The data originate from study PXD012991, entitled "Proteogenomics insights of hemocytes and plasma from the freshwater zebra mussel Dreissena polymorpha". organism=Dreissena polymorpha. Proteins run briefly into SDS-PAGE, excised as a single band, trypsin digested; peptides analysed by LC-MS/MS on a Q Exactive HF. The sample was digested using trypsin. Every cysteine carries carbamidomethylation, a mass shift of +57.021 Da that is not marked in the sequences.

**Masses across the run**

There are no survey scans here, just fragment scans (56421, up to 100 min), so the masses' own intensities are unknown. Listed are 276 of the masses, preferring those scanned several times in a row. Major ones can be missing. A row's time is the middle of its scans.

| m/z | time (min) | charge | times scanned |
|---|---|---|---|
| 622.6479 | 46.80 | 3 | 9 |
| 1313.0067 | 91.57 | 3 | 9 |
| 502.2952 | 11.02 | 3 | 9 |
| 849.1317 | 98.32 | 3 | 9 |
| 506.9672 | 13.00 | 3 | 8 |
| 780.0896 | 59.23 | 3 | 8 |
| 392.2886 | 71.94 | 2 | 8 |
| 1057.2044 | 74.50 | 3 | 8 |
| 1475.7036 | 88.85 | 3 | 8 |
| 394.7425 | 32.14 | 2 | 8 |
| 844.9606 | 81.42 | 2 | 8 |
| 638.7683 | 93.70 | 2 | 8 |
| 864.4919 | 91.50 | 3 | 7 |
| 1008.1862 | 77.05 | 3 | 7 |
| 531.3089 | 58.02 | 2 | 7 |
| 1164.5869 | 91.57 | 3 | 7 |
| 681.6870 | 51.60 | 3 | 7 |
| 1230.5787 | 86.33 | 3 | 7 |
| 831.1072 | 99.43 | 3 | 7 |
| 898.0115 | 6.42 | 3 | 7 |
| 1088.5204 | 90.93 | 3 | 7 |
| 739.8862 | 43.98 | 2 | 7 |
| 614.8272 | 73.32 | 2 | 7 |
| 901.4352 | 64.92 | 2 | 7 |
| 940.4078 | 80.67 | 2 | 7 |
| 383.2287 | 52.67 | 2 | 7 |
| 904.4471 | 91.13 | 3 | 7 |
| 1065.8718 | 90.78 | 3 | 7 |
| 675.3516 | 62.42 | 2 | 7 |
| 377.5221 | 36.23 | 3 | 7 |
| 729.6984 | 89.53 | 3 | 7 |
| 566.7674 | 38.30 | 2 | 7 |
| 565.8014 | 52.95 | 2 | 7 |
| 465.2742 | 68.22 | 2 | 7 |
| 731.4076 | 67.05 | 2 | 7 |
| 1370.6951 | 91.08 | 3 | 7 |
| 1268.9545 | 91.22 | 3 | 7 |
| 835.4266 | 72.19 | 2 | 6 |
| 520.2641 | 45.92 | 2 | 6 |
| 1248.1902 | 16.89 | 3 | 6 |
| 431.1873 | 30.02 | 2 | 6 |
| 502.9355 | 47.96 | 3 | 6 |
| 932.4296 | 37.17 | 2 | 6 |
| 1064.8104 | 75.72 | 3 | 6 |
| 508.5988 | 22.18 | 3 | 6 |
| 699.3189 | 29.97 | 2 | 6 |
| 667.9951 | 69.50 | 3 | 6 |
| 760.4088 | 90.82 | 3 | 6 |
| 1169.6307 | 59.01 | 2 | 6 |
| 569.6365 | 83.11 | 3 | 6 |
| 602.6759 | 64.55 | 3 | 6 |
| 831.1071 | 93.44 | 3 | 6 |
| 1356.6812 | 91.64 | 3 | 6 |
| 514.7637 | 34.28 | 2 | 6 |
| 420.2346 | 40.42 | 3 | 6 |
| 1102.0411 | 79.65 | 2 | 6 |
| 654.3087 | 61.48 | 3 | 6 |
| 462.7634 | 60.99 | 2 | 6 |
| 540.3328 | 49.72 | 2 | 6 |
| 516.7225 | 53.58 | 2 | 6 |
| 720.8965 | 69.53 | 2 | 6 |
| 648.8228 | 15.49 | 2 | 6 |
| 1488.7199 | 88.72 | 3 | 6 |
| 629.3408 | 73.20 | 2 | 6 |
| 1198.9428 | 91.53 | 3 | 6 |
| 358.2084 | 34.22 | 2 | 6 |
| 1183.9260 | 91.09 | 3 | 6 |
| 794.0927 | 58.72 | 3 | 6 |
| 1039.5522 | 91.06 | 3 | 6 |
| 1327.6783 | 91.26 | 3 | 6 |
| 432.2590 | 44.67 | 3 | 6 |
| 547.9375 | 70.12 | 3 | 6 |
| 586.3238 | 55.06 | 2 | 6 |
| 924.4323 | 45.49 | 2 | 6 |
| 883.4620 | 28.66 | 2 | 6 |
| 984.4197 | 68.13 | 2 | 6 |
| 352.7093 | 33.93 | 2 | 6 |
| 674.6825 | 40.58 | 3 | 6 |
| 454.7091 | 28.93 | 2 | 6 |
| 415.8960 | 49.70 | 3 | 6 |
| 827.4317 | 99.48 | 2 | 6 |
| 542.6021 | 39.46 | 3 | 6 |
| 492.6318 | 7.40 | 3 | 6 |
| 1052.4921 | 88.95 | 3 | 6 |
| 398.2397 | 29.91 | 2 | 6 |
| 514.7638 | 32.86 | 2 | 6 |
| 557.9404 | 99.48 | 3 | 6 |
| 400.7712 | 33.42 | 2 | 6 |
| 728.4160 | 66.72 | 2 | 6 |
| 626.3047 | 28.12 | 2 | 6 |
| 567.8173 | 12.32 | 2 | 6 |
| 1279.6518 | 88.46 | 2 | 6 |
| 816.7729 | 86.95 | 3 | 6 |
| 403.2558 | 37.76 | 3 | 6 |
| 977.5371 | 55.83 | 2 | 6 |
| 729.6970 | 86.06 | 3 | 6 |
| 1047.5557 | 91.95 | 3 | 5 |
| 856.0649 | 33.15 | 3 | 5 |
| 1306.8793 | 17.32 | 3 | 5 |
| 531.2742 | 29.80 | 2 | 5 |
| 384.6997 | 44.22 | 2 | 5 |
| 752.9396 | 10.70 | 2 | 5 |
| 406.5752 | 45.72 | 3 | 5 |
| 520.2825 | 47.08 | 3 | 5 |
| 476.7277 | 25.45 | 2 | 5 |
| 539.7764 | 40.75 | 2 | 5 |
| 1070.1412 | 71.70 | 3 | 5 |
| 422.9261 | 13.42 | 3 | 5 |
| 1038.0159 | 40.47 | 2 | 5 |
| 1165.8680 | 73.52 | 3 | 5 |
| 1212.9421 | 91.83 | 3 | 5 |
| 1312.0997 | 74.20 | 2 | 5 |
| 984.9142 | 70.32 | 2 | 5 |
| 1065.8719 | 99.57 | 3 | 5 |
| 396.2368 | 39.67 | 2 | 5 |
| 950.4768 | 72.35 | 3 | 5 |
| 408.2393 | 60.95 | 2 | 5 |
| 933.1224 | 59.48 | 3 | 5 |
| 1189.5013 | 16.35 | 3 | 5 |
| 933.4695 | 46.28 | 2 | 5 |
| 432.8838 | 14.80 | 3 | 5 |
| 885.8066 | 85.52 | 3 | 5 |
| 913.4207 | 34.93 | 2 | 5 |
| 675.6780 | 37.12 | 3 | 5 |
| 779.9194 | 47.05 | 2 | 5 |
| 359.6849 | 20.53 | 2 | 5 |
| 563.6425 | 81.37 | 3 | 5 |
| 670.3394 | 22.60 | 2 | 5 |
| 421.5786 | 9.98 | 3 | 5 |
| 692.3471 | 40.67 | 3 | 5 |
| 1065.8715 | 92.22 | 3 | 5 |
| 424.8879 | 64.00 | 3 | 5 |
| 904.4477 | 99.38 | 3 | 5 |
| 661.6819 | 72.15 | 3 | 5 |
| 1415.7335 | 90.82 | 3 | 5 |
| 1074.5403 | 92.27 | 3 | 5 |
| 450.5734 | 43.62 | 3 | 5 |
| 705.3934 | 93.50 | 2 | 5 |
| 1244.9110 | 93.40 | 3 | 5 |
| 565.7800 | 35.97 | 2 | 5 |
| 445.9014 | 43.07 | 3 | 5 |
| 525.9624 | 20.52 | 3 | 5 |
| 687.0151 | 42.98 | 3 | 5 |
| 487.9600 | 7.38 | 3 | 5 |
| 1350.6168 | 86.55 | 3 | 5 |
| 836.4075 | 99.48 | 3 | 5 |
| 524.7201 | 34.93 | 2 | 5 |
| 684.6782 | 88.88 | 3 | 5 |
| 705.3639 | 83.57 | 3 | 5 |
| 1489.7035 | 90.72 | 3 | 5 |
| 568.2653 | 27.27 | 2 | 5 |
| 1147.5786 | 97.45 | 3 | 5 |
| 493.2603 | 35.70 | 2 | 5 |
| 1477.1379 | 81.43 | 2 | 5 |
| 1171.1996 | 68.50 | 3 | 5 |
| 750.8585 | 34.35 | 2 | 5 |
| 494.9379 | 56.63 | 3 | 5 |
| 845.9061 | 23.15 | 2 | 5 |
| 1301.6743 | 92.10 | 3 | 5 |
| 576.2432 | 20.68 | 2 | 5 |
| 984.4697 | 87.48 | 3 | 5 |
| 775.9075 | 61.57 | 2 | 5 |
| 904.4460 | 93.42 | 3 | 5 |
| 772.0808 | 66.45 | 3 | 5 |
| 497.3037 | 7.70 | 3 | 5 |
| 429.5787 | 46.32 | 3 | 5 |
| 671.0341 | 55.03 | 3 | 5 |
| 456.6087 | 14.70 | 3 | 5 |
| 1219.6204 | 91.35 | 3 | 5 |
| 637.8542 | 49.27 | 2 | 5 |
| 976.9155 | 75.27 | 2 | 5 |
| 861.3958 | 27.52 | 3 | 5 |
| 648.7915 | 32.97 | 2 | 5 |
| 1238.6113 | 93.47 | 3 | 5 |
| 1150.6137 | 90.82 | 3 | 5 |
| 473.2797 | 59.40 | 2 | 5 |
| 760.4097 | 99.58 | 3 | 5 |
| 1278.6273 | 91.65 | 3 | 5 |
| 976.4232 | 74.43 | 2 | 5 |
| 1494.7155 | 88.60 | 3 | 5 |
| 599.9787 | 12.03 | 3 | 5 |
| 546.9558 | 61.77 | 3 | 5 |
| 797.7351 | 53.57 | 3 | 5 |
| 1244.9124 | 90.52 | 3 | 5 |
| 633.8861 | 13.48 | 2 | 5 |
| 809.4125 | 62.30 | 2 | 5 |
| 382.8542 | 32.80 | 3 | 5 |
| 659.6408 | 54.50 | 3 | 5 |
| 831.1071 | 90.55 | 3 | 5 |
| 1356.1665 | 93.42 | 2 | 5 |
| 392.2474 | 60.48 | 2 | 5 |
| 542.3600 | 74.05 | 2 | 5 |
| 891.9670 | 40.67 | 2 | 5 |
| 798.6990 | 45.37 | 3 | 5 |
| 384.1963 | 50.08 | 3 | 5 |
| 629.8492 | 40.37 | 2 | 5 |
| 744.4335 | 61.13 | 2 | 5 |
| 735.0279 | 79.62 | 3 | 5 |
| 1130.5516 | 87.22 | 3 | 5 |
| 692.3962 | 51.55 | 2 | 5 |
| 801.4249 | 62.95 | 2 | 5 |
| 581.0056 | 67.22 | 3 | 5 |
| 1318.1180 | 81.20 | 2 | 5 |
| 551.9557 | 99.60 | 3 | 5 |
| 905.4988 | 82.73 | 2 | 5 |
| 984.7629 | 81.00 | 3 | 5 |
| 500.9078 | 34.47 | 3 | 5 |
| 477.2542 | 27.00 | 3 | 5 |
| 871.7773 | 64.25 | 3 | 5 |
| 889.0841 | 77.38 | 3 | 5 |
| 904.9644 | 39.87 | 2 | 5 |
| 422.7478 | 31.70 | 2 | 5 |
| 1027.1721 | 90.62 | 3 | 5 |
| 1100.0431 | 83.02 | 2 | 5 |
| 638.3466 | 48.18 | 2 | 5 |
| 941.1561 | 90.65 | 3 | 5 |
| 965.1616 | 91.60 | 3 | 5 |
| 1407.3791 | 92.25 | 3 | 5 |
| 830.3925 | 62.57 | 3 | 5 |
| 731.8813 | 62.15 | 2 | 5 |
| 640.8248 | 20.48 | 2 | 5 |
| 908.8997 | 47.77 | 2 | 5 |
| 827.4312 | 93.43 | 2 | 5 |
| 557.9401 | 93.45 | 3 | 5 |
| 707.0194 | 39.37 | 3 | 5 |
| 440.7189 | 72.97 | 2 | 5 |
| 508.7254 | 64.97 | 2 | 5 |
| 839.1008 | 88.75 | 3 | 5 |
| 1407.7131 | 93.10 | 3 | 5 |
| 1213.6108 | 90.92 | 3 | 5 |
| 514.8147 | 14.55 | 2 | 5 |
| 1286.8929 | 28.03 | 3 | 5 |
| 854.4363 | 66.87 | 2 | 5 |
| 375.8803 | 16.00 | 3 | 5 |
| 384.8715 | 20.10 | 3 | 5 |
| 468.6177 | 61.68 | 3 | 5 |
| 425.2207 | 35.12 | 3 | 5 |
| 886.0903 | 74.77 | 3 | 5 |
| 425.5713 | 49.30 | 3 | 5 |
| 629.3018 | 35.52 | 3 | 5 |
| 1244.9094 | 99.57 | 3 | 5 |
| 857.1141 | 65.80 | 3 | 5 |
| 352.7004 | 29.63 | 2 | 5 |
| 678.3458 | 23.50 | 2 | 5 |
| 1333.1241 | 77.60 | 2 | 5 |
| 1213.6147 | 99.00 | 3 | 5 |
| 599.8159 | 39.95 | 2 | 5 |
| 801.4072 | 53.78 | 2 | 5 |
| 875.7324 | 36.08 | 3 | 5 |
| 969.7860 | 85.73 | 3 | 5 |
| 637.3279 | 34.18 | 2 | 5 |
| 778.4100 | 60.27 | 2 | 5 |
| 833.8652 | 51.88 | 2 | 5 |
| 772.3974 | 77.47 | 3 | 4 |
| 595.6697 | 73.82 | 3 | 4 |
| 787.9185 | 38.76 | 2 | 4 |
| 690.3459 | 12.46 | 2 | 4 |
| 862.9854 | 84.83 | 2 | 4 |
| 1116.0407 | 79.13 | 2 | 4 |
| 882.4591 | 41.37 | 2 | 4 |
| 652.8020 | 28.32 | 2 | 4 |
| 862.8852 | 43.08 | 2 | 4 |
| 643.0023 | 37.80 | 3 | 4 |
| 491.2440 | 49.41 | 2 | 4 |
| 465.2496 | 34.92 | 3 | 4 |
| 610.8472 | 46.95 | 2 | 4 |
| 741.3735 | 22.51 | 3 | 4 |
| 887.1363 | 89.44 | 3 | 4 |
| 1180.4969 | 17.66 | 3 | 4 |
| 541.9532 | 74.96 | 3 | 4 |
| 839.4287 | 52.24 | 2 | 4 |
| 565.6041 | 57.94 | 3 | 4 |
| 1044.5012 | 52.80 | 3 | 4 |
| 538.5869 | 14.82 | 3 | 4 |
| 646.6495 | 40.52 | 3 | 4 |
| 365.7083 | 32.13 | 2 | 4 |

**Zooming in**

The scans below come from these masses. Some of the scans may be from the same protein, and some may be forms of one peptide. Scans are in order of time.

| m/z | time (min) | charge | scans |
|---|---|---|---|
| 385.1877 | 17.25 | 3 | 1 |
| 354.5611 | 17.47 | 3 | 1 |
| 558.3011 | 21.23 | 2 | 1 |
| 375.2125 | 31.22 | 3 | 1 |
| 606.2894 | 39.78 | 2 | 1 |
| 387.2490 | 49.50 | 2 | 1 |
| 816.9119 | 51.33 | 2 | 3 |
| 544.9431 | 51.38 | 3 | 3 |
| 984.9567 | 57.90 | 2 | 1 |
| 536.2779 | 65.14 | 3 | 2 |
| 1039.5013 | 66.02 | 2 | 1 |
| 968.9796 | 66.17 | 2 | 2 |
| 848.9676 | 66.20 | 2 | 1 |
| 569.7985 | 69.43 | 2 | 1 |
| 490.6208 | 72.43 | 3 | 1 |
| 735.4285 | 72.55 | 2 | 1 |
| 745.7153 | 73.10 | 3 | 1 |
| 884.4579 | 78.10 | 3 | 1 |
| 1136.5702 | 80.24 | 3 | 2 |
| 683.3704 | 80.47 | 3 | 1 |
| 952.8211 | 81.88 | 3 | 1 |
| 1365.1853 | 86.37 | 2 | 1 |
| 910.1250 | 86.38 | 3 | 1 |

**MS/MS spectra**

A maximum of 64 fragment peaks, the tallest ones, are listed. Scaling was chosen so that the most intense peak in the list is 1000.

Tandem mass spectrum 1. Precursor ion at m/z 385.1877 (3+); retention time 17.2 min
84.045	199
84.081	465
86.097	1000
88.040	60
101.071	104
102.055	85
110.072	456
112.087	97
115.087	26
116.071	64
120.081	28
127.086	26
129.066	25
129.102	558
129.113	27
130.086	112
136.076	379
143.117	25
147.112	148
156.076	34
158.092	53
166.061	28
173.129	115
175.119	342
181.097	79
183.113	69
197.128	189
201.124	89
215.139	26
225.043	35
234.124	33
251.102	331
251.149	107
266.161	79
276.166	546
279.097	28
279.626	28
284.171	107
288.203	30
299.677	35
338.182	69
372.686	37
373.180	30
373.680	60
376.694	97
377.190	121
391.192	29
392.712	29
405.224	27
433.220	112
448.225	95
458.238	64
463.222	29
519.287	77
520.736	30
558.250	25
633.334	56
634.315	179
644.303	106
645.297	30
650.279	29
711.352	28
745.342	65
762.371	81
Rank 1: LDYQDKDTR
Confidence: very strong
Alternative assignments: n/a
Protein: alpha-mannosidase (DPMN_035724, A0A9D4M9P2)
Matched peaks: imm Q-17 84.045, imm K-17 84.081, imm L/I 86.097, imm D 88.040, imm Q 101.071, imm R-17 112.087, imm R 129.113, imm Y 136.076, y(1)-17 158.092, y(1) 175.119, a(2) 201.124, y(2) 276.166, y(6)-18^2 372.686, y(3)-18 373.180, y(3) 391.192, y(7)^2 463.222, y(4) 519.287, y(8)^2 520.736, y(5) 634.315, y(6) 762.371

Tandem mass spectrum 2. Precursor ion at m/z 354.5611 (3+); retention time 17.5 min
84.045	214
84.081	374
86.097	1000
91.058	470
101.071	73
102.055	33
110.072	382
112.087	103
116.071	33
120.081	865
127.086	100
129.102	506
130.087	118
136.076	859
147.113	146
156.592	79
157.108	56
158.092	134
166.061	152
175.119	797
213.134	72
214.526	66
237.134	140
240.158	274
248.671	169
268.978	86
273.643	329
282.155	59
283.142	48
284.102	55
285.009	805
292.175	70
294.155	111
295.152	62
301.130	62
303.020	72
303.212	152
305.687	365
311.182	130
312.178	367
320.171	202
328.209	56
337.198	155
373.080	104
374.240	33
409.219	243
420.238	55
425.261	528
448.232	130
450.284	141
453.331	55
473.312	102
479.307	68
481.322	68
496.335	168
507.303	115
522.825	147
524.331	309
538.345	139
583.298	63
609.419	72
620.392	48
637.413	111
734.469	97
Rank 1: K(carb)RPVIIHR
Confidence: moderate
Alternative assignments: n/a
Protein: threonine--tRNA ligase (DPMN_048285, A0A9D4DAY6), if the peptide is right
Matched peaks: imm L/I 86.097, imm H 110.072, imm R-17 112.087, y(2)^2 156.592, y(1)-18 157.108, y(1)-17 158.092, y(1) 175.119, b(3)^2 213.134, y(2)-17 295.152, b(2)-17 311.182, y(2) 312.178, b(2) 328.209, b(3) 425.261, a(4) 496.335, b(4)-17 507.303, b(4) 524.331, y(4) 538.345, a(5) 609.419, b(5)-17 620.392, b(5) 637.413, y(6) 734.469

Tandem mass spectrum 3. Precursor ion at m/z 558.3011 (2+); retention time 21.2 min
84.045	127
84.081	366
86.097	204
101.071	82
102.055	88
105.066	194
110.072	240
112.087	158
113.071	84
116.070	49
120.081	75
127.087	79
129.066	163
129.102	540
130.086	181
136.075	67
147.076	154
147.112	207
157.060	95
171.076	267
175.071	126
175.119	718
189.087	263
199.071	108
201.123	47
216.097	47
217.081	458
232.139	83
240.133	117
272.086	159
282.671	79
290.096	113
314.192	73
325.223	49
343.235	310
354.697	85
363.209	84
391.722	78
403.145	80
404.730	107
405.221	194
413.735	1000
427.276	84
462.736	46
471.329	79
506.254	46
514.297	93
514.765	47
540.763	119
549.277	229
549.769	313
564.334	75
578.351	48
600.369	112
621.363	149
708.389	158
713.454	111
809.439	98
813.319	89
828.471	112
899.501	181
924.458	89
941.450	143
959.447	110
Rank 1: TDADLEKPVK
Confidence: very strong
Alternative assignments: n/a
Protein: Probable glutamine--tRNA ligase (DPMN_121065, A0A9D4GSU7)
Matched peaks: imm E-18 84.045, imm K-17 84.081, imm L/I 86.097, imm E 102.055, y(1)-18 129.102, y(1)-17 130.086, y(1) 147.112, a(2) 189.087, b(2)-18 199.071, b(2) 217.081, y(3)-18 325.223, y(3) 343.235, b(4) 403.145, y(4) 471.329, y(5) 600.369, y(6) 713.454

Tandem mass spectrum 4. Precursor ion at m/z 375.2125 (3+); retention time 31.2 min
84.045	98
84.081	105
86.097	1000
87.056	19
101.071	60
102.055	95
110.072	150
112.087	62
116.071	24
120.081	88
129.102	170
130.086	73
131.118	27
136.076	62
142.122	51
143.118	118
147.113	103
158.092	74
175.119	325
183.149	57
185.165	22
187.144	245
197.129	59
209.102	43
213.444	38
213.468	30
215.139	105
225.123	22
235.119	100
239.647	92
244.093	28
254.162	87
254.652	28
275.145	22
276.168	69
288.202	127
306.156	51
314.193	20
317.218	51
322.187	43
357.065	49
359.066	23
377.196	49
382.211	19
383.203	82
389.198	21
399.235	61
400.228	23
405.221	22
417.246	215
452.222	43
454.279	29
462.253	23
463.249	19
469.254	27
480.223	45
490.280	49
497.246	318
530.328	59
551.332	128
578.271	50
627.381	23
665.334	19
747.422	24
Rank 1: RPENPIEIR
Confidence: very strong
Alternative assignments: n/a
Protein: Vitellogenin domain-containing protein (DPMN_085284, A0A9D3YGL5)
Matched peaks: imm E-18 84.045, imm L/I 86.097, imm N 87.056, imm E 102.055, imm R-17 112.087, y(1)-17 158.092, y(1) 175.119, internal EN 244.093, b(2) 254.162, y(2) 288.202, y(5)^2 314.193, b(3) 383.203, y(3)-18 399.235, y(3) 417.246, a(4) 469.254, b(4)-17 480.223, b(4) 497.246, y(4) 530.328, y(5) 627.381

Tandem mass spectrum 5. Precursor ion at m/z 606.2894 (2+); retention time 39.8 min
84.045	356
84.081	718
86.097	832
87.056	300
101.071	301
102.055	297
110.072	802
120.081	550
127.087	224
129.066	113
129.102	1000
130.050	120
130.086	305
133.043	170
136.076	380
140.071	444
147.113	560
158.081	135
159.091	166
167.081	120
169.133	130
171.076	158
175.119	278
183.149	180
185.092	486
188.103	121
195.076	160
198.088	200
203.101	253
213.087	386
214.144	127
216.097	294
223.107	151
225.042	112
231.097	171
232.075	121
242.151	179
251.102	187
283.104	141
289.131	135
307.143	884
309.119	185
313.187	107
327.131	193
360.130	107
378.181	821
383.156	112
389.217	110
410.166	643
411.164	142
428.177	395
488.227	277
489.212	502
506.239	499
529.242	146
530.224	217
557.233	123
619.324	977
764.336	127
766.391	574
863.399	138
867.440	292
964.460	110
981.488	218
Rank 1: ETNTFLQACK
Confidence: very strong
Alternative assignments: n/a
Protein: alpha-mannosidase (DPMN_035724, A0A9D4M9P2)
Matched peaks: imm E-18 84.045, imm K-17 84.081, imm L/I 86.097, imm N 87.056, imm Q 101.071, a(1) 102.055, imm F 120.081, y(1)-18 129.102, y(1)-17 130.086, imm C(cam) 133.043, y(1) 147.113, internal TN-28 188.103, internal TN-18 198.088, a(2) 203.101, b(2)-18 213.087, internal TN 216.097, b(2) 231.097, internal AC 232.075, internal LQ 242.151, y(2)-18 289.131, y(2) 307.143, internal LQA 313.187, b(3)-18 327.131, y(3) 378.181, internal FLQ 389.217, b(4)-18 428.177, y(4)-18 488.227, y(4)-17 489.212, y(4) 506.239, y(5) 619.324, y(6) 766.391, y(7) 867.440, y(8)-17 964.460, y(8) 981.488

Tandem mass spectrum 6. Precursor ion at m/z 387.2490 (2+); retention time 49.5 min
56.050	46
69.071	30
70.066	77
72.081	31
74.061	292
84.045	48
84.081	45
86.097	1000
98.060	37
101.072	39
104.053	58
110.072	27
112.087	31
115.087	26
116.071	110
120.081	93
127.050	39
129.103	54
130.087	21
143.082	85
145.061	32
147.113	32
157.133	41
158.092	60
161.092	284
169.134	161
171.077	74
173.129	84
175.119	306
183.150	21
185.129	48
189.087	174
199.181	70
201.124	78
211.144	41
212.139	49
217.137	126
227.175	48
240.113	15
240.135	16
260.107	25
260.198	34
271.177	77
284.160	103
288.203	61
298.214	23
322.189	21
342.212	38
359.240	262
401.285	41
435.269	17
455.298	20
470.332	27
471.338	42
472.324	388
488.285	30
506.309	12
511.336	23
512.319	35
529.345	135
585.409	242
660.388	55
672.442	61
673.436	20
Rank 1: TSLLAIR
Confidence: very strong
Alternative assignments: n/a
Protein: Vitellogenin domain-containing protein (DPMN_085284, A0A9D3YGL5)
Matched peaks: a(1) 74.061, imm L/I 86.097, imm R-17 112.087, internal LA-28 157.133, y(1)-17 158.092, a(2) 161.092, b(2)-18 171.077, internal SL-28 173.129, y(1) 175.119, internal LA 185.129, b(2) 189.087, internal LL-28 199.181, internal SL 201.124, internal LL 227.175, y(2)-17 271.177, b(3)-18 284.160, y(2) 288.203, internal LLA 298.214, y(3)-17 342.212, y(3) 359.240, y(4)-17 455.298, y(4) 472.324, y(5) 585.409, y(6) 672.442

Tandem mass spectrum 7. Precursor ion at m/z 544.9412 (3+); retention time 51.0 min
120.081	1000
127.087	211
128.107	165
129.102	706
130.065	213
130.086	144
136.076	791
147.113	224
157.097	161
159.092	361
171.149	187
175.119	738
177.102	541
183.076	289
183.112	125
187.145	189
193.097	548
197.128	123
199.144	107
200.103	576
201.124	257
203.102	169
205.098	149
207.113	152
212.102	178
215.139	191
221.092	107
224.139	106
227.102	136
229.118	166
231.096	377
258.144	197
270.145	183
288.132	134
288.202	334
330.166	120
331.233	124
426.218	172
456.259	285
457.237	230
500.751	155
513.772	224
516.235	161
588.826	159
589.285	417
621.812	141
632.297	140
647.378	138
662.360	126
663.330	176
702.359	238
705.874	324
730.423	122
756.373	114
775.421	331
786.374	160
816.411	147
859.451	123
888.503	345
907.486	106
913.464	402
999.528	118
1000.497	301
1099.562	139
Rank 1: GFTEVVSPNIYNHR
Confidence: very strong
Alternative assignments: n/a
Protein: threonine--tRNA ligase (DPMN_048285, A0A9D4DAY6)
Matched peaks: imm F 120.081, imm Y 136.076, y(1) 175.119, a(2) 177.102, b(2) 205.098, b(3)-18 288.132, internal TEV 330.166, y(3) 426.218, y(7)^2 457.237, y(8)^2 500.751, y(4) 589.285, y(5) 702.359, y(6) 816.411, y(7) 913.464, y(8) 1000.497, y(9) 1099.562

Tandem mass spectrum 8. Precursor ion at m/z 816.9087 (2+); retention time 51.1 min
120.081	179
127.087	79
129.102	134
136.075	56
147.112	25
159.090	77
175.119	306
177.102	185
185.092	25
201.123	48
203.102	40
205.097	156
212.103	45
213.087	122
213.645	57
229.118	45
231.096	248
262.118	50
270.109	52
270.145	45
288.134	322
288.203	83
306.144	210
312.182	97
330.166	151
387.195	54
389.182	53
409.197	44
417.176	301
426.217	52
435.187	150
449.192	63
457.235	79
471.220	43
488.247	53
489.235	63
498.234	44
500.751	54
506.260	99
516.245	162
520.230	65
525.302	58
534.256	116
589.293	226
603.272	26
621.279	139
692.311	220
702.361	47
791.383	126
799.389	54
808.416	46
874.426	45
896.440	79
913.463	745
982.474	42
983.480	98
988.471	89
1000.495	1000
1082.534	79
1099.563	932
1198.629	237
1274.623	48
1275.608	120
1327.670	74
The same neutral mass as scan 7, in a different charge state and at about the same time. Recurring here: scan 7's y(1), y(3), y(5), y(7), y(7)^2, y(8), y(8)^2 and y(9).
Rank 1: GFTEVVSPNIYNHR
Confidence: very strong
Alternative assignments: n/a
Protein: threonine--tRNA ligase (DPMN_048285, A0A9D4DAY6)
Matched peaks: imm F 120.081, imm Y 136.075, y(1) 175.119, a(2) 177.102, internal SP 185.092, internal EV-28 201.123, internal TE-28 203.102, b(2) 205.097, internal PN 212.103, internal TE-18 213.087, internal EV 229.118, internal TE 231.096, b(3)-18 288.134, b(3) 306.144, internal TEV 330.166, y(3)-17 409.197, b(4)-18 417.176, y(3) 426.217, b(4) 435.187, y(7)^2 457.235, internal PNIY 488.247, y(8)^2 500.751, a(5) 506.260, b(5)-18 516.245, b(5) 534.256, y(5) 702.361, y(7)-17 896.440, y(7) 913.463, y(8) 1000.495, y(9)-17 1082.534, y(9) 1099.563, y(10) 1198.629, y(11) 1327.670

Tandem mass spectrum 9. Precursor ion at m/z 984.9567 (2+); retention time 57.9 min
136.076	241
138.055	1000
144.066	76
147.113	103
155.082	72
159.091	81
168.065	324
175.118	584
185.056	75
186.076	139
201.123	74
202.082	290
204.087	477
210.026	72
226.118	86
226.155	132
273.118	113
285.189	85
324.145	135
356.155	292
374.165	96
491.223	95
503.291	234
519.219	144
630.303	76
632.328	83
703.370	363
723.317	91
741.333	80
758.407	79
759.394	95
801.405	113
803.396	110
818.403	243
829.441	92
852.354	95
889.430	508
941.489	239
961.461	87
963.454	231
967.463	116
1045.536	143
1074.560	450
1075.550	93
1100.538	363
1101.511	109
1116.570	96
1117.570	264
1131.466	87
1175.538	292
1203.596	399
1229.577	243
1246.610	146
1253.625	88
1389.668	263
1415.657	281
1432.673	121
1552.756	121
Rank 1: NSATYWEGK(carb)ADAESLQR
Confidence: strong
Alternative assignments: n/a
Protein: threonine--tRNA ligase (DPMN_048285, A0A9D4DAY6)
Matched peaks: imm Y 136.076, imm W 159.091, y(1) 175.118, b(2)-17 185.056, internal SL 201.123, b(2) 202.082, b(3) 273.118, b(4)-18 356.155, b(4) 374.165, y(4) 503.291, b(5)-18 519.219, y(5) 632.328, y(6) 703.370, b(6) 723.317, y(7) 818.403, b(7) 852.354, y(8) 889.430, y(10)-17 1100.538, y(10) 1117.570, y(11)-17 1229.577, y(11) 1246.610, y(12)-17 1415.657, y(12) 1432.673

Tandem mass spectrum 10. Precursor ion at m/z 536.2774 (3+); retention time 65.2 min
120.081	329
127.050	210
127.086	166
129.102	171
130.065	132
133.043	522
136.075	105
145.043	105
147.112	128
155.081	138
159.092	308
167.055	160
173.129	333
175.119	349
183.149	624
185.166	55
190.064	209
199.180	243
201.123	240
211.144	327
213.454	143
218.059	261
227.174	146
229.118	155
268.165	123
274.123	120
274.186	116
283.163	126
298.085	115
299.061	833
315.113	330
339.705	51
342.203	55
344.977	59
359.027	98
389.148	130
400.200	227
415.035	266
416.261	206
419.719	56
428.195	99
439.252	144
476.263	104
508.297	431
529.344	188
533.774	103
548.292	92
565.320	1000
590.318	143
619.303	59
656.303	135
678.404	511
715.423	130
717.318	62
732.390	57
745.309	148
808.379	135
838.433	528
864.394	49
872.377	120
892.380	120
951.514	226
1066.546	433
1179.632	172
Rank 1: CGPLIDLCLGPHVR
Confidence: very strong
Alternative assignments: n/a
Protein: threonine--tRNA ligase (DPMN_048285, A0A9D4DAY6)
Matched peaks: internal GP-28 127.086, a(1) 133.043, internal GP 155.081, y(1) 175.119, internal PL-28 183.149, a(2) 190.064, internal LI-28 199.180, internal ID-28 201.123, internal PL 211.144, b(2) 218.059, internal LI 227.174, internal ID 229.118, internal GPL 268.165, internal LC 274.123, y(2) 274.186, y(5)^2 283.163, b(3) 315.113, y(6)^2 339.705, internal LID 342.203, internal DLC 389.148, a(4) 400.200, y(7)^2 419.719, b(4) 428.195, internal PLID 439.252, y(8)^2 476.263, y(4) 508.297, y(9)^2 533.774, y(5)-17 548.292, y(5) 565.320, y(10)^2 590.318, b(6) 656.303, y(6) 678.404, y(7) 838.433, y(8) 951.514, y(9) 1066.546, y(10) 1179.632

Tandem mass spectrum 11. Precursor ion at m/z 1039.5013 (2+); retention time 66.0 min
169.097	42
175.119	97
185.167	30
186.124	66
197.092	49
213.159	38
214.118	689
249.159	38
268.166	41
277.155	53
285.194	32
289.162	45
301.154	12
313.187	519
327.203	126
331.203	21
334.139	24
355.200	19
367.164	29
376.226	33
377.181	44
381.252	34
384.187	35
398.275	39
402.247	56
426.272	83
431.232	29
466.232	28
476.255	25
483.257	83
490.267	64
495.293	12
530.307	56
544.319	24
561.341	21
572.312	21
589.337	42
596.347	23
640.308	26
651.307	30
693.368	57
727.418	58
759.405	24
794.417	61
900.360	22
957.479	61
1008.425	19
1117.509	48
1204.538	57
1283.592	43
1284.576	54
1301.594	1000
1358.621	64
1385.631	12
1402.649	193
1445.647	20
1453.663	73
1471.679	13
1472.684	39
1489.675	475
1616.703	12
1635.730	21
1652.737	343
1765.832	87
Rank 1: VNVLYSTPSCYTYQLNR
Confidence: very strong
Alternative assignments: n/a
Protein: alpha-mannosidase (DPMN_035724, A0A9D4M9P2)
Matched peaks: y(1) 175.119, internal VL-28 185.167, a(2) 186.124, b(2)-17 197.092, internal VL 213.159, b(2) 214.118, internal LY-28 249.159, internal LY 277.155, a(3) 285.194, y(2) 289.162, b(3) 313.187, internal NVL 327.203, internal VLY 376.226, a(4) 398.275, y(3) 402.247, b(4) 426.272, internal NVLY 490.267, y(4) 530.307, a(5) 561.341, b(5)-17 572.312, b(5) 589.337, y(10)^2 651.307, y(5) 693.368, b(7)-18 759.405, y(6) 794.417, y(7) 957.479, y(8) 1117.509, y(9) 1204.538, y(10)-18 1283.592, y(10) 1301.594, b(12) 1385.631, y(11) 1402.649, y(12) 1489.675, y(13) 1652.737, y(14) 1765.832

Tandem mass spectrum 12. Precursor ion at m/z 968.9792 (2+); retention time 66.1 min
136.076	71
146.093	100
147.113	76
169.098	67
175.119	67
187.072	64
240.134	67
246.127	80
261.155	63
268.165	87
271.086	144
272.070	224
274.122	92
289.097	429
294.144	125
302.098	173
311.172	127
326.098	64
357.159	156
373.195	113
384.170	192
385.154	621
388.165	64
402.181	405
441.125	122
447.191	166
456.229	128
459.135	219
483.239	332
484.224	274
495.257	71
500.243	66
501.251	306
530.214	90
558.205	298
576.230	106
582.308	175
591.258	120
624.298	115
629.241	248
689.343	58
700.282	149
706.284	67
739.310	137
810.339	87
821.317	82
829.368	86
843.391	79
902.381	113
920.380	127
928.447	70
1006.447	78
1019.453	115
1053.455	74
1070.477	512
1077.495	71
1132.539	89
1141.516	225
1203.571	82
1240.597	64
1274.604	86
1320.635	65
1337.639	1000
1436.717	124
Rank 1: QCIVVPVAPAYDEYANK
Confidence: very strong
Alternative assignments: n/a
Protein: threonine--tRNA ligase (DPMN_048285, A0A9D4DAY6)
Matched peaks: imm Y 136.076, y(1) 147.113, internal AP 169.098, internal APA 240.134, internal CI-28 246.127, y(2) 261.155, internal PVA 268.165, b(2)-18 271.086, b(2)-17 272.070, internal CI 274.122, b(2) 289.097, b(3)-18 384.170, b(3)-17 385.154, b(3) 402.181, internal PAYD 447.191, b(4)-18 483.239, b(4)-17 484.224, y(4) 495.257, b(4) 501.251, internal PAYDE 576.230, b(5)-18 582.308, y(5) 624.298, y(7) 902.381, y(9)-17 1053.455, y(9) 1070.477, y(10) 1141.516, y(11) 1240.597, y(12) 1337.639, y(13) 1436.717

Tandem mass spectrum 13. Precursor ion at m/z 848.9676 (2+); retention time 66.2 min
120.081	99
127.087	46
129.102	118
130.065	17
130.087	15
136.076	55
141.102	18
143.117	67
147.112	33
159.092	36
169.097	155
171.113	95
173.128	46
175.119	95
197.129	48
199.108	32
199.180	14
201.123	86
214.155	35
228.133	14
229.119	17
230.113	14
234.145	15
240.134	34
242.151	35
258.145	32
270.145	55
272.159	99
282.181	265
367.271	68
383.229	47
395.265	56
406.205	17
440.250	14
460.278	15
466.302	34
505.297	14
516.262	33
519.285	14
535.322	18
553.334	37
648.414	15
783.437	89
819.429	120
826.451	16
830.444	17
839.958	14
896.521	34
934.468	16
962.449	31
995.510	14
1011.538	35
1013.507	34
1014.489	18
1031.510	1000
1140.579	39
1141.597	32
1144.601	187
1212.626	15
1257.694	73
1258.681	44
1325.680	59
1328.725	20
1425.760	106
Rank 1: AVTPALIPDNSVISGSR
Confidence: very strong
Alternative assignments: n/a
Protein: PFU domain-containing protein (DPMN_057134, A0A9D4HVR4)
Matched peaks: internal PA-28 141.102, a(2) 143.117, internal PA 169.097, b(2) 171.113, internal VT-28 173.128, y(1) 175.119, internal TP 199.108, internal VT 201.123, internal ISG-18 240.134, internal ISG 258.145, internal TPA 270.145, b(3) 272.159, internal PAL 282.181, internal TPAL 383.229, internal PALI 395.265, y(4) 406.205, b(5) 440.250, y(10)^2 516.262, y(5) 519.285, b(6)-18 535.322, b(6) 553.334, b(7)-18 648.414, y(8) 819.429, parent-18^2 839.958, y(9) 934.468, y(10)-18 1013.507, y(10)-17 1014.489, y(10) 1031.510, y(11) 1144.601, y(12) 1257.694, y(13) 1328.725, y(14) 1425.760

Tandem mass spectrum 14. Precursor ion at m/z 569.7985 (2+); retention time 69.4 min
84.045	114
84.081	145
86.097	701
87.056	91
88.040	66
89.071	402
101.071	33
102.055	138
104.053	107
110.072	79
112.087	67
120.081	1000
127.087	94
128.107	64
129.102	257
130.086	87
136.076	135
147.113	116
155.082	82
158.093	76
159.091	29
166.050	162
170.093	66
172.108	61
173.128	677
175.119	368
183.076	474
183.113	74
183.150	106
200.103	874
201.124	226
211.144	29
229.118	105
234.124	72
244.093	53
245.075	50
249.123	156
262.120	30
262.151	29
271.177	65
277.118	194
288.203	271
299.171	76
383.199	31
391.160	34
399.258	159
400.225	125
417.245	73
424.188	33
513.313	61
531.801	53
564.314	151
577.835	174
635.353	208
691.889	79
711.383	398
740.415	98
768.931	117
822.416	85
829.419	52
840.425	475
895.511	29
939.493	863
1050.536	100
Rank 1: AQVEFFELR
Confidence: very strong
Alternative assignments: n/a
Protein: Gelsolin-like domain-containing protein (DPMN_047657, A0A9D4D986)
Matched peaks: imm E-18 84.045, imm L/I 86.097, imm Q 101.071, imm E 102.055, imm R-17 112.087, imm F 120.081, y(1)-17 158.093, a(2) 172.108, y(1) 175.119, b(2)-17 183.076, b(2) 200.103, internal VE-28 201.124, internal VE 229.118, internal EF-28 249.123, a(3) 271.177, internal EF 277.118, y(2) 288.203, b(3) 299.171, y(3) 417.245, internal EFF 424.188, y(4) 564.314, y(5) 711.383, y(6)-18 822.416, y(6) 840.425, y(7) 939.493

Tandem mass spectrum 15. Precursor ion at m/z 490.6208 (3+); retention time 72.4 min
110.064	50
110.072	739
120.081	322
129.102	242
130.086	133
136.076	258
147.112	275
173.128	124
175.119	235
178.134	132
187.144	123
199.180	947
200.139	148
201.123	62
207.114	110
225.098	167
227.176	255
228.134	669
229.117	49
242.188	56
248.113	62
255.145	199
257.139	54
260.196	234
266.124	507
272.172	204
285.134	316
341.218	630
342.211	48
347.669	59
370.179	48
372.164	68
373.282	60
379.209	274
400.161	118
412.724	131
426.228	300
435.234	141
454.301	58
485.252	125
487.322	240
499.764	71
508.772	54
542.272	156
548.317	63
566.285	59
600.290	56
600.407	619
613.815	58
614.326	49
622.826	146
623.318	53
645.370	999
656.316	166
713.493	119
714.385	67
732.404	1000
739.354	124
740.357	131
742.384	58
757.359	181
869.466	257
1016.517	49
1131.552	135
Rank 1: GAHIYNTLINLIK
Confidence: very strong
Alternative assignments: n/a
Protein: threonine--tRNA ligase (DPMN_048285, A0A9D4DAY6)
Matched peaks: imm H 110.072, y(1)-18 129.102, y(1)-17 130.086, imm Y 136.076, y(1) 147.112, y(3)^2 187.144, y(2)-18 242.188, b(3)-18 248.113, y(2) 260.196, b(3) 266.124, internal LIN 341.218, b(7)-18^2 370.179, y(3) 373.282, b(4) 379.209, internal LINL 454.301, internal AHIY 485.252, y(4) 487.322, b(5) 542.272, y(5) 600.407, b(6) 656.316, y(6) 713.493, b(7)-18 739.354, b(7) 757.359
Likely interfering peptide: ILLDFHSPYLPR (3+), giving y(1) 175.119, b(2) 227.176, y(2) 272.172, y(4) 548.317, y(5) 645.370, y(6) 732.404, y(7) 869.466, y(9) 1131.552

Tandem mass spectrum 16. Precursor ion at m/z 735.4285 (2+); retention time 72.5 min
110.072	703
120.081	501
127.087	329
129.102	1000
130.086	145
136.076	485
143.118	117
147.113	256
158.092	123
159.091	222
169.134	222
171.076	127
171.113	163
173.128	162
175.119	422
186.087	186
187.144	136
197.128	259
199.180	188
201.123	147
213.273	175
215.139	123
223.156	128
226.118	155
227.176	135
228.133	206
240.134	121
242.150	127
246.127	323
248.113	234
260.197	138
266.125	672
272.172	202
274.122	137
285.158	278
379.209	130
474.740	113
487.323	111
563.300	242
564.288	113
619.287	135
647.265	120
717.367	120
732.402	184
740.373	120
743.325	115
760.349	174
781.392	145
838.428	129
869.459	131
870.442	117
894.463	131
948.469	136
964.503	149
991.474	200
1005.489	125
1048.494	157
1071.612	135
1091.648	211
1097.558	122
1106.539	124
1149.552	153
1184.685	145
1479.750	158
Same neutral mass as scan 15, in a different charge state and at about the same time. Shared peaks include that scan's b(3), b(4), y(1), y(2) and y(4).
Rank 1: GAHIYNTLINLIK
Confidence: very strong
Alternative assignments: n/a
Protein: threonine--tRNA ligase (DPMN_048285, A0A9D4DAY6)
Matched peaks: imm H 110.072, y(1)-18 129.102, y(1)-17 130.086, imm Y 136.076, y(1) 147.113, b(3)-18 248.113, y(2) 260.197, b(3) 266.125, b(4) 379.209, y(4) 487.323, b(8) 870.442, y(9) 1091.648

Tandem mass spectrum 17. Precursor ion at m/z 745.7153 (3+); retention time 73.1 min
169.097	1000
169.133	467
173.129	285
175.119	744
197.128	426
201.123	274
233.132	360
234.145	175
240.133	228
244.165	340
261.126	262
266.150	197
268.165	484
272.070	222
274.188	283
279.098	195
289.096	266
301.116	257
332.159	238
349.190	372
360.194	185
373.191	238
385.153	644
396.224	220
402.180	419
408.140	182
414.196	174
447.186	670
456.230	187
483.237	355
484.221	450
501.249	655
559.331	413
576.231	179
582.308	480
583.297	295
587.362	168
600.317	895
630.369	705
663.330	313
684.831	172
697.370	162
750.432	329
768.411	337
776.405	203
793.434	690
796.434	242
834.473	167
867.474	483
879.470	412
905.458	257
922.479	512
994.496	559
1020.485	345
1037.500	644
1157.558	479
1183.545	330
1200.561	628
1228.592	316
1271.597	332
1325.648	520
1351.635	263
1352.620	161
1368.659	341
Against scan 12, the neutral mass is about 298.18 Da heavier. Recurring here: scan 12's b(2), b(3) and b(4). Moved by the same mass: scan 12's y(2) to 559.331 (y(4) here), y(4) to 793.434 (y(6) here), y(5) to 922.479 (y(7) here), y(7) to 1200.561 (y(9) here), y(9) to 1368.659 (y(11) here).
Rank 1: QCIVVPVAPAYDEYANK(carb)VR
Confidence: strong
Alternative assignments: n/a
Protein: threonine--tRNA ligase (DPMN_048285, A0A9D4DAY6)
Matched peaks: internal AP 169.097, internal VP-28 169.133, y(1) 175.119, internal VP 197.128, internal APA 240.133, internal PVA 268.165, b(2)-17 272.070, y(2) 274.188, internal YD 279.098, b(2) 289.096, internal PAY 332.159, internal CIV 373.191, b(3)-17 385.153, b(3) 402.180, internal YDE 408.140, internal PAYD 447.186, b(4)-18 483.237, b(4)-17 484.221, b(4) 501.249, y(4) 559.331, internal PAYDE 576.231, b(5)-18 582.308, b(5) 600.317, y(5) 630.369, y(11)^2 684.831, b(6) 697.370, y(6)-17 776.405, y(6) 793.434, b(7) 796.434, b(8) 867.474, y(7) 922.479, y(8) 1037.500, y(9)-17 1183.545, y(9) 1200.561, y(10) 1271.597, y(11)-17 1351.635, y(11) 1368.659

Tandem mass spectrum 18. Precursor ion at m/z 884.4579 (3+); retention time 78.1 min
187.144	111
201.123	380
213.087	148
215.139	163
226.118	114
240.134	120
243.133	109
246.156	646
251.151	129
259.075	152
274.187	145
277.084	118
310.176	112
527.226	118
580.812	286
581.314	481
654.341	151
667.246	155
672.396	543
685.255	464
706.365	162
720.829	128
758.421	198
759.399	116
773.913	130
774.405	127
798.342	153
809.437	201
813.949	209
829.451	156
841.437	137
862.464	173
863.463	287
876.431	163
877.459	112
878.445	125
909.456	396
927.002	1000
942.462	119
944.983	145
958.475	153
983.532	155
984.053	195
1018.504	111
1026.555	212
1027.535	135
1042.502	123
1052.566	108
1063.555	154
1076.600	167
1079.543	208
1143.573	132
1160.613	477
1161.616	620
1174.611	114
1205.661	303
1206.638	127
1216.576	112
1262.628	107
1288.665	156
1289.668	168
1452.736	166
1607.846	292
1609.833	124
Rank 1: LTGHTGTVCSLAGGKFGTLLSGSWDK selected as M+1
Confidence: weak
Alternative assignments: n/a
Protein: PFU domain-containing protein (DPMN_057134, A0A9D4HVR4), if the peptide is right
Matched peaks: a(2) 187.144, b(2) 215.139, y(17)^2 862.464, parent-17^3 878.445, y(18)^2 942.462, y(10) 1063.555, y(14) 1452.736

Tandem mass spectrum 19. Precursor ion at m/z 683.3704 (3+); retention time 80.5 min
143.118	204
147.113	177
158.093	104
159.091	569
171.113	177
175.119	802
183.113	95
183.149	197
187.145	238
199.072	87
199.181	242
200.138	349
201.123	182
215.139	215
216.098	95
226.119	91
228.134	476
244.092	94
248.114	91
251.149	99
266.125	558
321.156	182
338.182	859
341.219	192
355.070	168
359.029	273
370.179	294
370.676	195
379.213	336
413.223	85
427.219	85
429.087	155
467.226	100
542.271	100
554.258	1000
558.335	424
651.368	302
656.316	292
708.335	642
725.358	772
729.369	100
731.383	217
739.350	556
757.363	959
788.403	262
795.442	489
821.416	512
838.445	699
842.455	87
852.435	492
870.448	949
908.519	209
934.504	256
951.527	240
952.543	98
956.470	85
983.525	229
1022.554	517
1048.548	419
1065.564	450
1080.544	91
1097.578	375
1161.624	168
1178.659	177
Compared with scan 16, the neutral mass is about 578.25 Da heavier. Shared peaks include scan 16's b(3), b(4) and b(8). Shifted by that mass: scan 16's y(1) to 725.358 (y(5) here), y(2) to 838.445 (y(6) here), y(4) to 1065.564 (y(8) here).
Rank 1: GAHIYNTLINLIK(carb)SEYR
Confidence: strong
Alternative assignments: n/a
Protein: threonine--tRNA ligase (DPMN_048285, A0A9D4DAY6)
Matched peaks: y(1)-17 158.093, y(1) 175.119, internal TL-28 187.145, internal IN-28 200.138, internal TL 215.139, internal NT 216.098, internal IN 228.134, b(3)-18 248.114, internal HI 251.149, b(3) 266.125, y(2)-17 321.156, y(2) 338.182, internal LIN 341.219, b(7)-18^2 370.179, b(7)-17^2 370.676, b(4) 379.213, y(3) 467.226, b(5) 542.271, y(4) 554.258, b(6) 656.316, y(5)-17 708.335, y(5) 725.358, a(7) 729.369, b(7)-18 739.350, b(7) 757.363, y(6)-17 821.416, y(6) 838.445, a(8) 842.455, b(8)-18 852.435, b(8) 870.448, y(7)-17 934.504, y(7) 951.527, b(9) 983.525, y(8)-17 1048.548, y(8) 1065.564, b(10)-17 1080.544, b(10) 1097.578, y(9)-17 1161.624, y(9) 1178.659

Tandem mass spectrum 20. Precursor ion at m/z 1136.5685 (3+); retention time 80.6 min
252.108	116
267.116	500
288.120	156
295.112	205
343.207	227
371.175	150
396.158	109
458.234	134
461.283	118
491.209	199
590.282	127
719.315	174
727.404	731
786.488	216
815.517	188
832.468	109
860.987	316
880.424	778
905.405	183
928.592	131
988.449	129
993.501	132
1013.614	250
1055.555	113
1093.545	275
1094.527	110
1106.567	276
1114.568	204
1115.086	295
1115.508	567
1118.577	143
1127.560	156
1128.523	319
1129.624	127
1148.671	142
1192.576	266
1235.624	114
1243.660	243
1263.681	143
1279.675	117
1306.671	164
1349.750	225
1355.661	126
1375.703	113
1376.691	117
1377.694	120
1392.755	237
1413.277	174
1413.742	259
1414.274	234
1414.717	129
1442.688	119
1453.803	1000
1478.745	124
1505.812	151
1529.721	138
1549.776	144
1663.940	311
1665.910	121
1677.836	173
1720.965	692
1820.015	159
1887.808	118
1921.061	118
Rank 1: MYTGEPYTEVEWTVGPIPIDDNLGKEVVVR selected as M+1
Confidence: strong
Alternative assignments: n/a
Protein: alpha-mannosidase (DPMN_035724, A0A9D4M9P2)
Matched peaks: a(2) 267.116, internal TGE 288.120, b(2) 295.112, b(3) 396.158, internal PYTEV 590.282, y(13)^2 727.404, y(7) 786.488, y(15)^2 832.468, y(16)^2 860.987, y(9) 1013.614, y(11) 1243.660, y(13) 1453.803, y(15) 1663.940, y(16) 1720.965, y(17) 1820.015, y(18) 1921.061

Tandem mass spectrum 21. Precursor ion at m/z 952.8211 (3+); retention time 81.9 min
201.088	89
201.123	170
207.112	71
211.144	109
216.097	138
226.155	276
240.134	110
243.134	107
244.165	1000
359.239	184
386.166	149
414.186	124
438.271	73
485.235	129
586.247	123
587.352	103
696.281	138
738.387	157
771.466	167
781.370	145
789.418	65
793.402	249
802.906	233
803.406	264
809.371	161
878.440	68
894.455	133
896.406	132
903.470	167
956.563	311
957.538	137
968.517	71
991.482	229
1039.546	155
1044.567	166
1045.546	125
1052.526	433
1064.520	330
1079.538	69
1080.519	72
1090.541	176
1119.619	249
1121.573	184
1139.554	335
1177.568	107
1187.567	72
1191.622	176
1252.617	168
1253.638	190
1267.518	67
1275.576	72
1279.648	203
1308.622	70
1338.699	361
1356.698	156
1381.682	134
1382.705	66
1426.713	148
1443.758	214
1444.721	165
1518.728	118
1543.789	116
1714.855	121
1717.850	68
Rank 1: KIGVEQELFFFHELSPGSCFFLPK
Confidence: strong
Alternative assignments: n/a
Protein: threonine--tRNA ligase (DPMN_048285, A0A9D4DAY6)
Matched peaks: y(2)-18 226.155, y(2) 244.165, internal PGSCFF 696.281, b(12)^2 738.387, b(13)^2 802.906, b(13)^2 M+1 803.406, b(15)-17^2 894.455, b(9) 1044.567, y(9) 1052.526, y(10) 1139.554, b(10) 1191.622, y(11) 1252.617, y(21)^2 1279.648, b(11) 1338.699, y(12) 1381.682, y(13) 1518.728

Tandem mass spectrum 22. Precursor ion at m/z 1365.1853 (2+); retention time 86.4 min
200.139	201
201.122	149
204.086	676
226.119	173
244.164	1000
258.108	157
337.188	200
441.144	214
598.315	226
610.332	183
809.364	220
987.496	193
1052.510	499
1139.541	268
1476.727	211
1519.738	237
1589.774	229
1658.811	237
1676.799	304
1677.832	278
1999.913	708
Rank 1: IGVEQELFFFHELSPGSCFFLPK selected as M+1
Confidence: weak
Alternative assignments: n/a
Protein: threonine--tRNA ligase (DPMN_048285, A0A9D4DAY6), if the peptide is right
Matched peaks: internal LS 201.122, y(2) 244.164, y(9) 1052.510, y(10) 1139.541, b(12) 1476.727, b(13) 1589.774, b(14)-18 1658.811, b(14) 1676.799

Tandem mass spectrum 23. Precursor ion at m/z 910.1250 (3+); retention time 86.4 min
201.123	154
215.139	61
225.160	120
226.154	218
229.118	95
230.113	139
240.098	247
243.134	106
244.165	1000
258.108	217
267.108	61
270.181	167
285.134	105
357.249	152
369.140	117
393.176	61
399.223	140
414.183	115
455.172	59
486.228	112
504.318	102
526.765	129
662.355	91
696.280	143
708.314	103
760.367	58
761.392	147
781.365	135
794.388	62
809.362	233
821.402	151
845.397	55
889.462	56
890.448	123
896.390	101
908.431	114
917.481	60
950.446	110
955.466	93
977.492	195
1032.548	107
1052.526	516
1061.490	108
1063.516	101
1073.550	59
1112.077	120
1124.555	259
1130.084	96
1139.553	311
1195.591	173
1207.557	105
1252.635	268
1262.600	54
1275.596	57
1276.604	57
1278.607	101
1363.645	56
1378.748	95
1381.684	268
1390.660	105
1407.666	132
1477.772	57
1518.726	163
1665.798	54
Compared with scan 21, the neutral mass is about 128.09 Da lighter. The peaks in common include that scan's y(2), y(9), y(10), y(11), y(12) and y(13).
Rank 1: IGVEQELFFFHELSPGSCFFLPK
Confidence: very strong
Alternative assignments: n/a
Protein: threonine--tRNA ligase (DPMN_048285, A0A9D4DAY6)
Matched peaks: y(2)-18 226.154, y(2) 244.165, b(3) 270.181, y(3) 357.249, b(4) 399.223, internal CFF 455.172, y(4) 504.318, y(9)^2 526.765, internal PGSCFF 696.280, y(6)-17 794.388, y(8) 955.466, y(9) 1052.526, y(10) 1139.553, y(11) 1252.635, y(12) 1381.684, y(13) 1518.726, y(14) 1665.798

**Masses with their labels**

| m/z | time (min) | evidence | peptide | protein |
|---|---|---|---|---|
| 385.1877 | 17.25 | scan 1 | LDYQDKDTR | alpha-mannosidase (A0A9D4M9P2) |
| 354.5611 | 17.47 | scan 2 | K(carb)RPVIIHR (uncertain) | threonine--tRNA ligase (A0A9D4DAY6), if the peptide is right |
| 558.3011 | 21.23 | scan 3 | TDADLEKPVK | Probable glutamine--tRNA ligase (A0A9D4GSU7) |
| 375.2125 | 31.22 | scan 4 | RPENPIEIR | Vitellogenin domain-containing protein (A0A9D3YGL5) |
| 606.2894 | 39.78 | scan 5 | ETNTFLQACK | alpha-mannosidase (A0A9D4M9P2) |
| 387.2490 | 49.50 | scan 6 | TSLLAIR | Vitellogenin domain-containing protein (A0A9D3YGL5) |
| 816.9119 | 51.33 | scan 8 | GFTEVVSPNIYNHR | threonine--tRNA ligase (A0A9D4DAY6) |
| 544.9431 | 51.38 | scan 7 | GFTEVVSPNIYNHR | threonine--tRNA ligase (A0A9D4DAY6) |
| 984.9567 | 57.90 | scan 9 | NSATYWEGK(carb)ADAESLQR | threonine--tRNA ligase (A0A9D4DAY6) |
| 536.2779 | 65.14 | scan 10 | CGPLIDLCLGPHVR | threonine--tRNA ligase (A0A9D4DAY6) |
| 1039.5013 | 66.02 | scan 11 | VNVLYSTPSCYTYQLNR | alpha-mannosidase (A0A9D4M9P2) |
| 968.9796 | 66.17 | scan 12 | QCIVVPVAPAYDEYANK | threonine--tRNA ligase (A0A9D4DAY6) |
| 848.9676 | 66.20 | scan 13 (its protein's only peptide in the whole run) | AVTPALIPDNSVISGSR | PFU domain-containing protein (A0A9D4HVR4) (rests on one peptide) |
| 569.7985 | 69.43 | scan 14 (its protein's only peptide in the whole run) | AQVEFFELR | Gelsolin-like domain-containing protein (A0A9D4D986) (rests on one peptide) |
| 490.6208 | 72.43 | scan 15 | GAHIYNTLINLIK | threonine--tRNA ligase (A0A9D4DAY6) |
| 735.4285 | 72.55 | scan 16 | GAHIYNTLINLIK | threonine--tRNA ligase (A0A9D4DAY6) |
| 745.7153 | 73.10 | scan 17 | QCIVVPVAPAYDEYANK(carb)VR | threonine--tRNA ligase (A0A9D4DAY6) |
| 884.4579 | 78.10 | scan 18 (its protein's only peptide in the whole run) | LTGHTGTVCSLAGGKFGTLLSGSWDK selected as M+1 (uncertain) | PFU domain-containing protein (A0A9D4HVR4), if the peptide is right (rests on one peptide) |
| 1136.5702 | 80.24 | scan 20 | MYTGEPYTEVEWTVGPIPIDDNLGKEVVVR selected as M+1 | alpha-mannosidase (A0A9D4M9P2) |
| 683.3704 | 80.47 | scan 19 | GAHIYNTLINLIK(carb)SEYR | threonine--tRNA ligase (A0A9D4DAY6) |
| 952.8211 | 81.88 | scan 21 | KIGVEQELFFFHELSPGSCFFLPK | threonine--tRNA ligase (A0A9D4DAY6) |
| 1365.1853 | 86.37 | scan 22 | IGVEQELFFFHELSPGSCFFLPK selected as M+1 (uncertain) | threonine--tRNA ligase (A0A9D4DAY6), if the peptide is right |
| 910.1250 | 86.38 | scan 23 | IGVEQELFFFHELSPGSCFFLPK | threonine--tRNA ligase (A0A9D4DAY6) |

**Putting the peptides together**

- Scans 1, 5, 11 and 20: 4 peptides of alpha-mannosidase (DPMN_035724, A0A9D4M9P2). These scans cover residues 514-522, 643-659, 698-707 and 1004-1033 of its 1342 residues.
- Scans 4 and 6: 2 peptides of Vitellogenin domain-containing protein (DPMN_085284, A0A9D3YGL5). These scans cover residues 483-489 and 510-518 of its 1638 residues.
- Scans 7, 8, 9, 10, 12, 15, 16, 17, 19, 21 and 23: 9 peptides of threonine--tRNA ligase (DPMN_048285, A0A9D4DAY6). These scans cover residues 228-241, 254-270, 299-339, 342-355 and 595-613 of its 703 residues. Scans 2 and 22 may belong here too.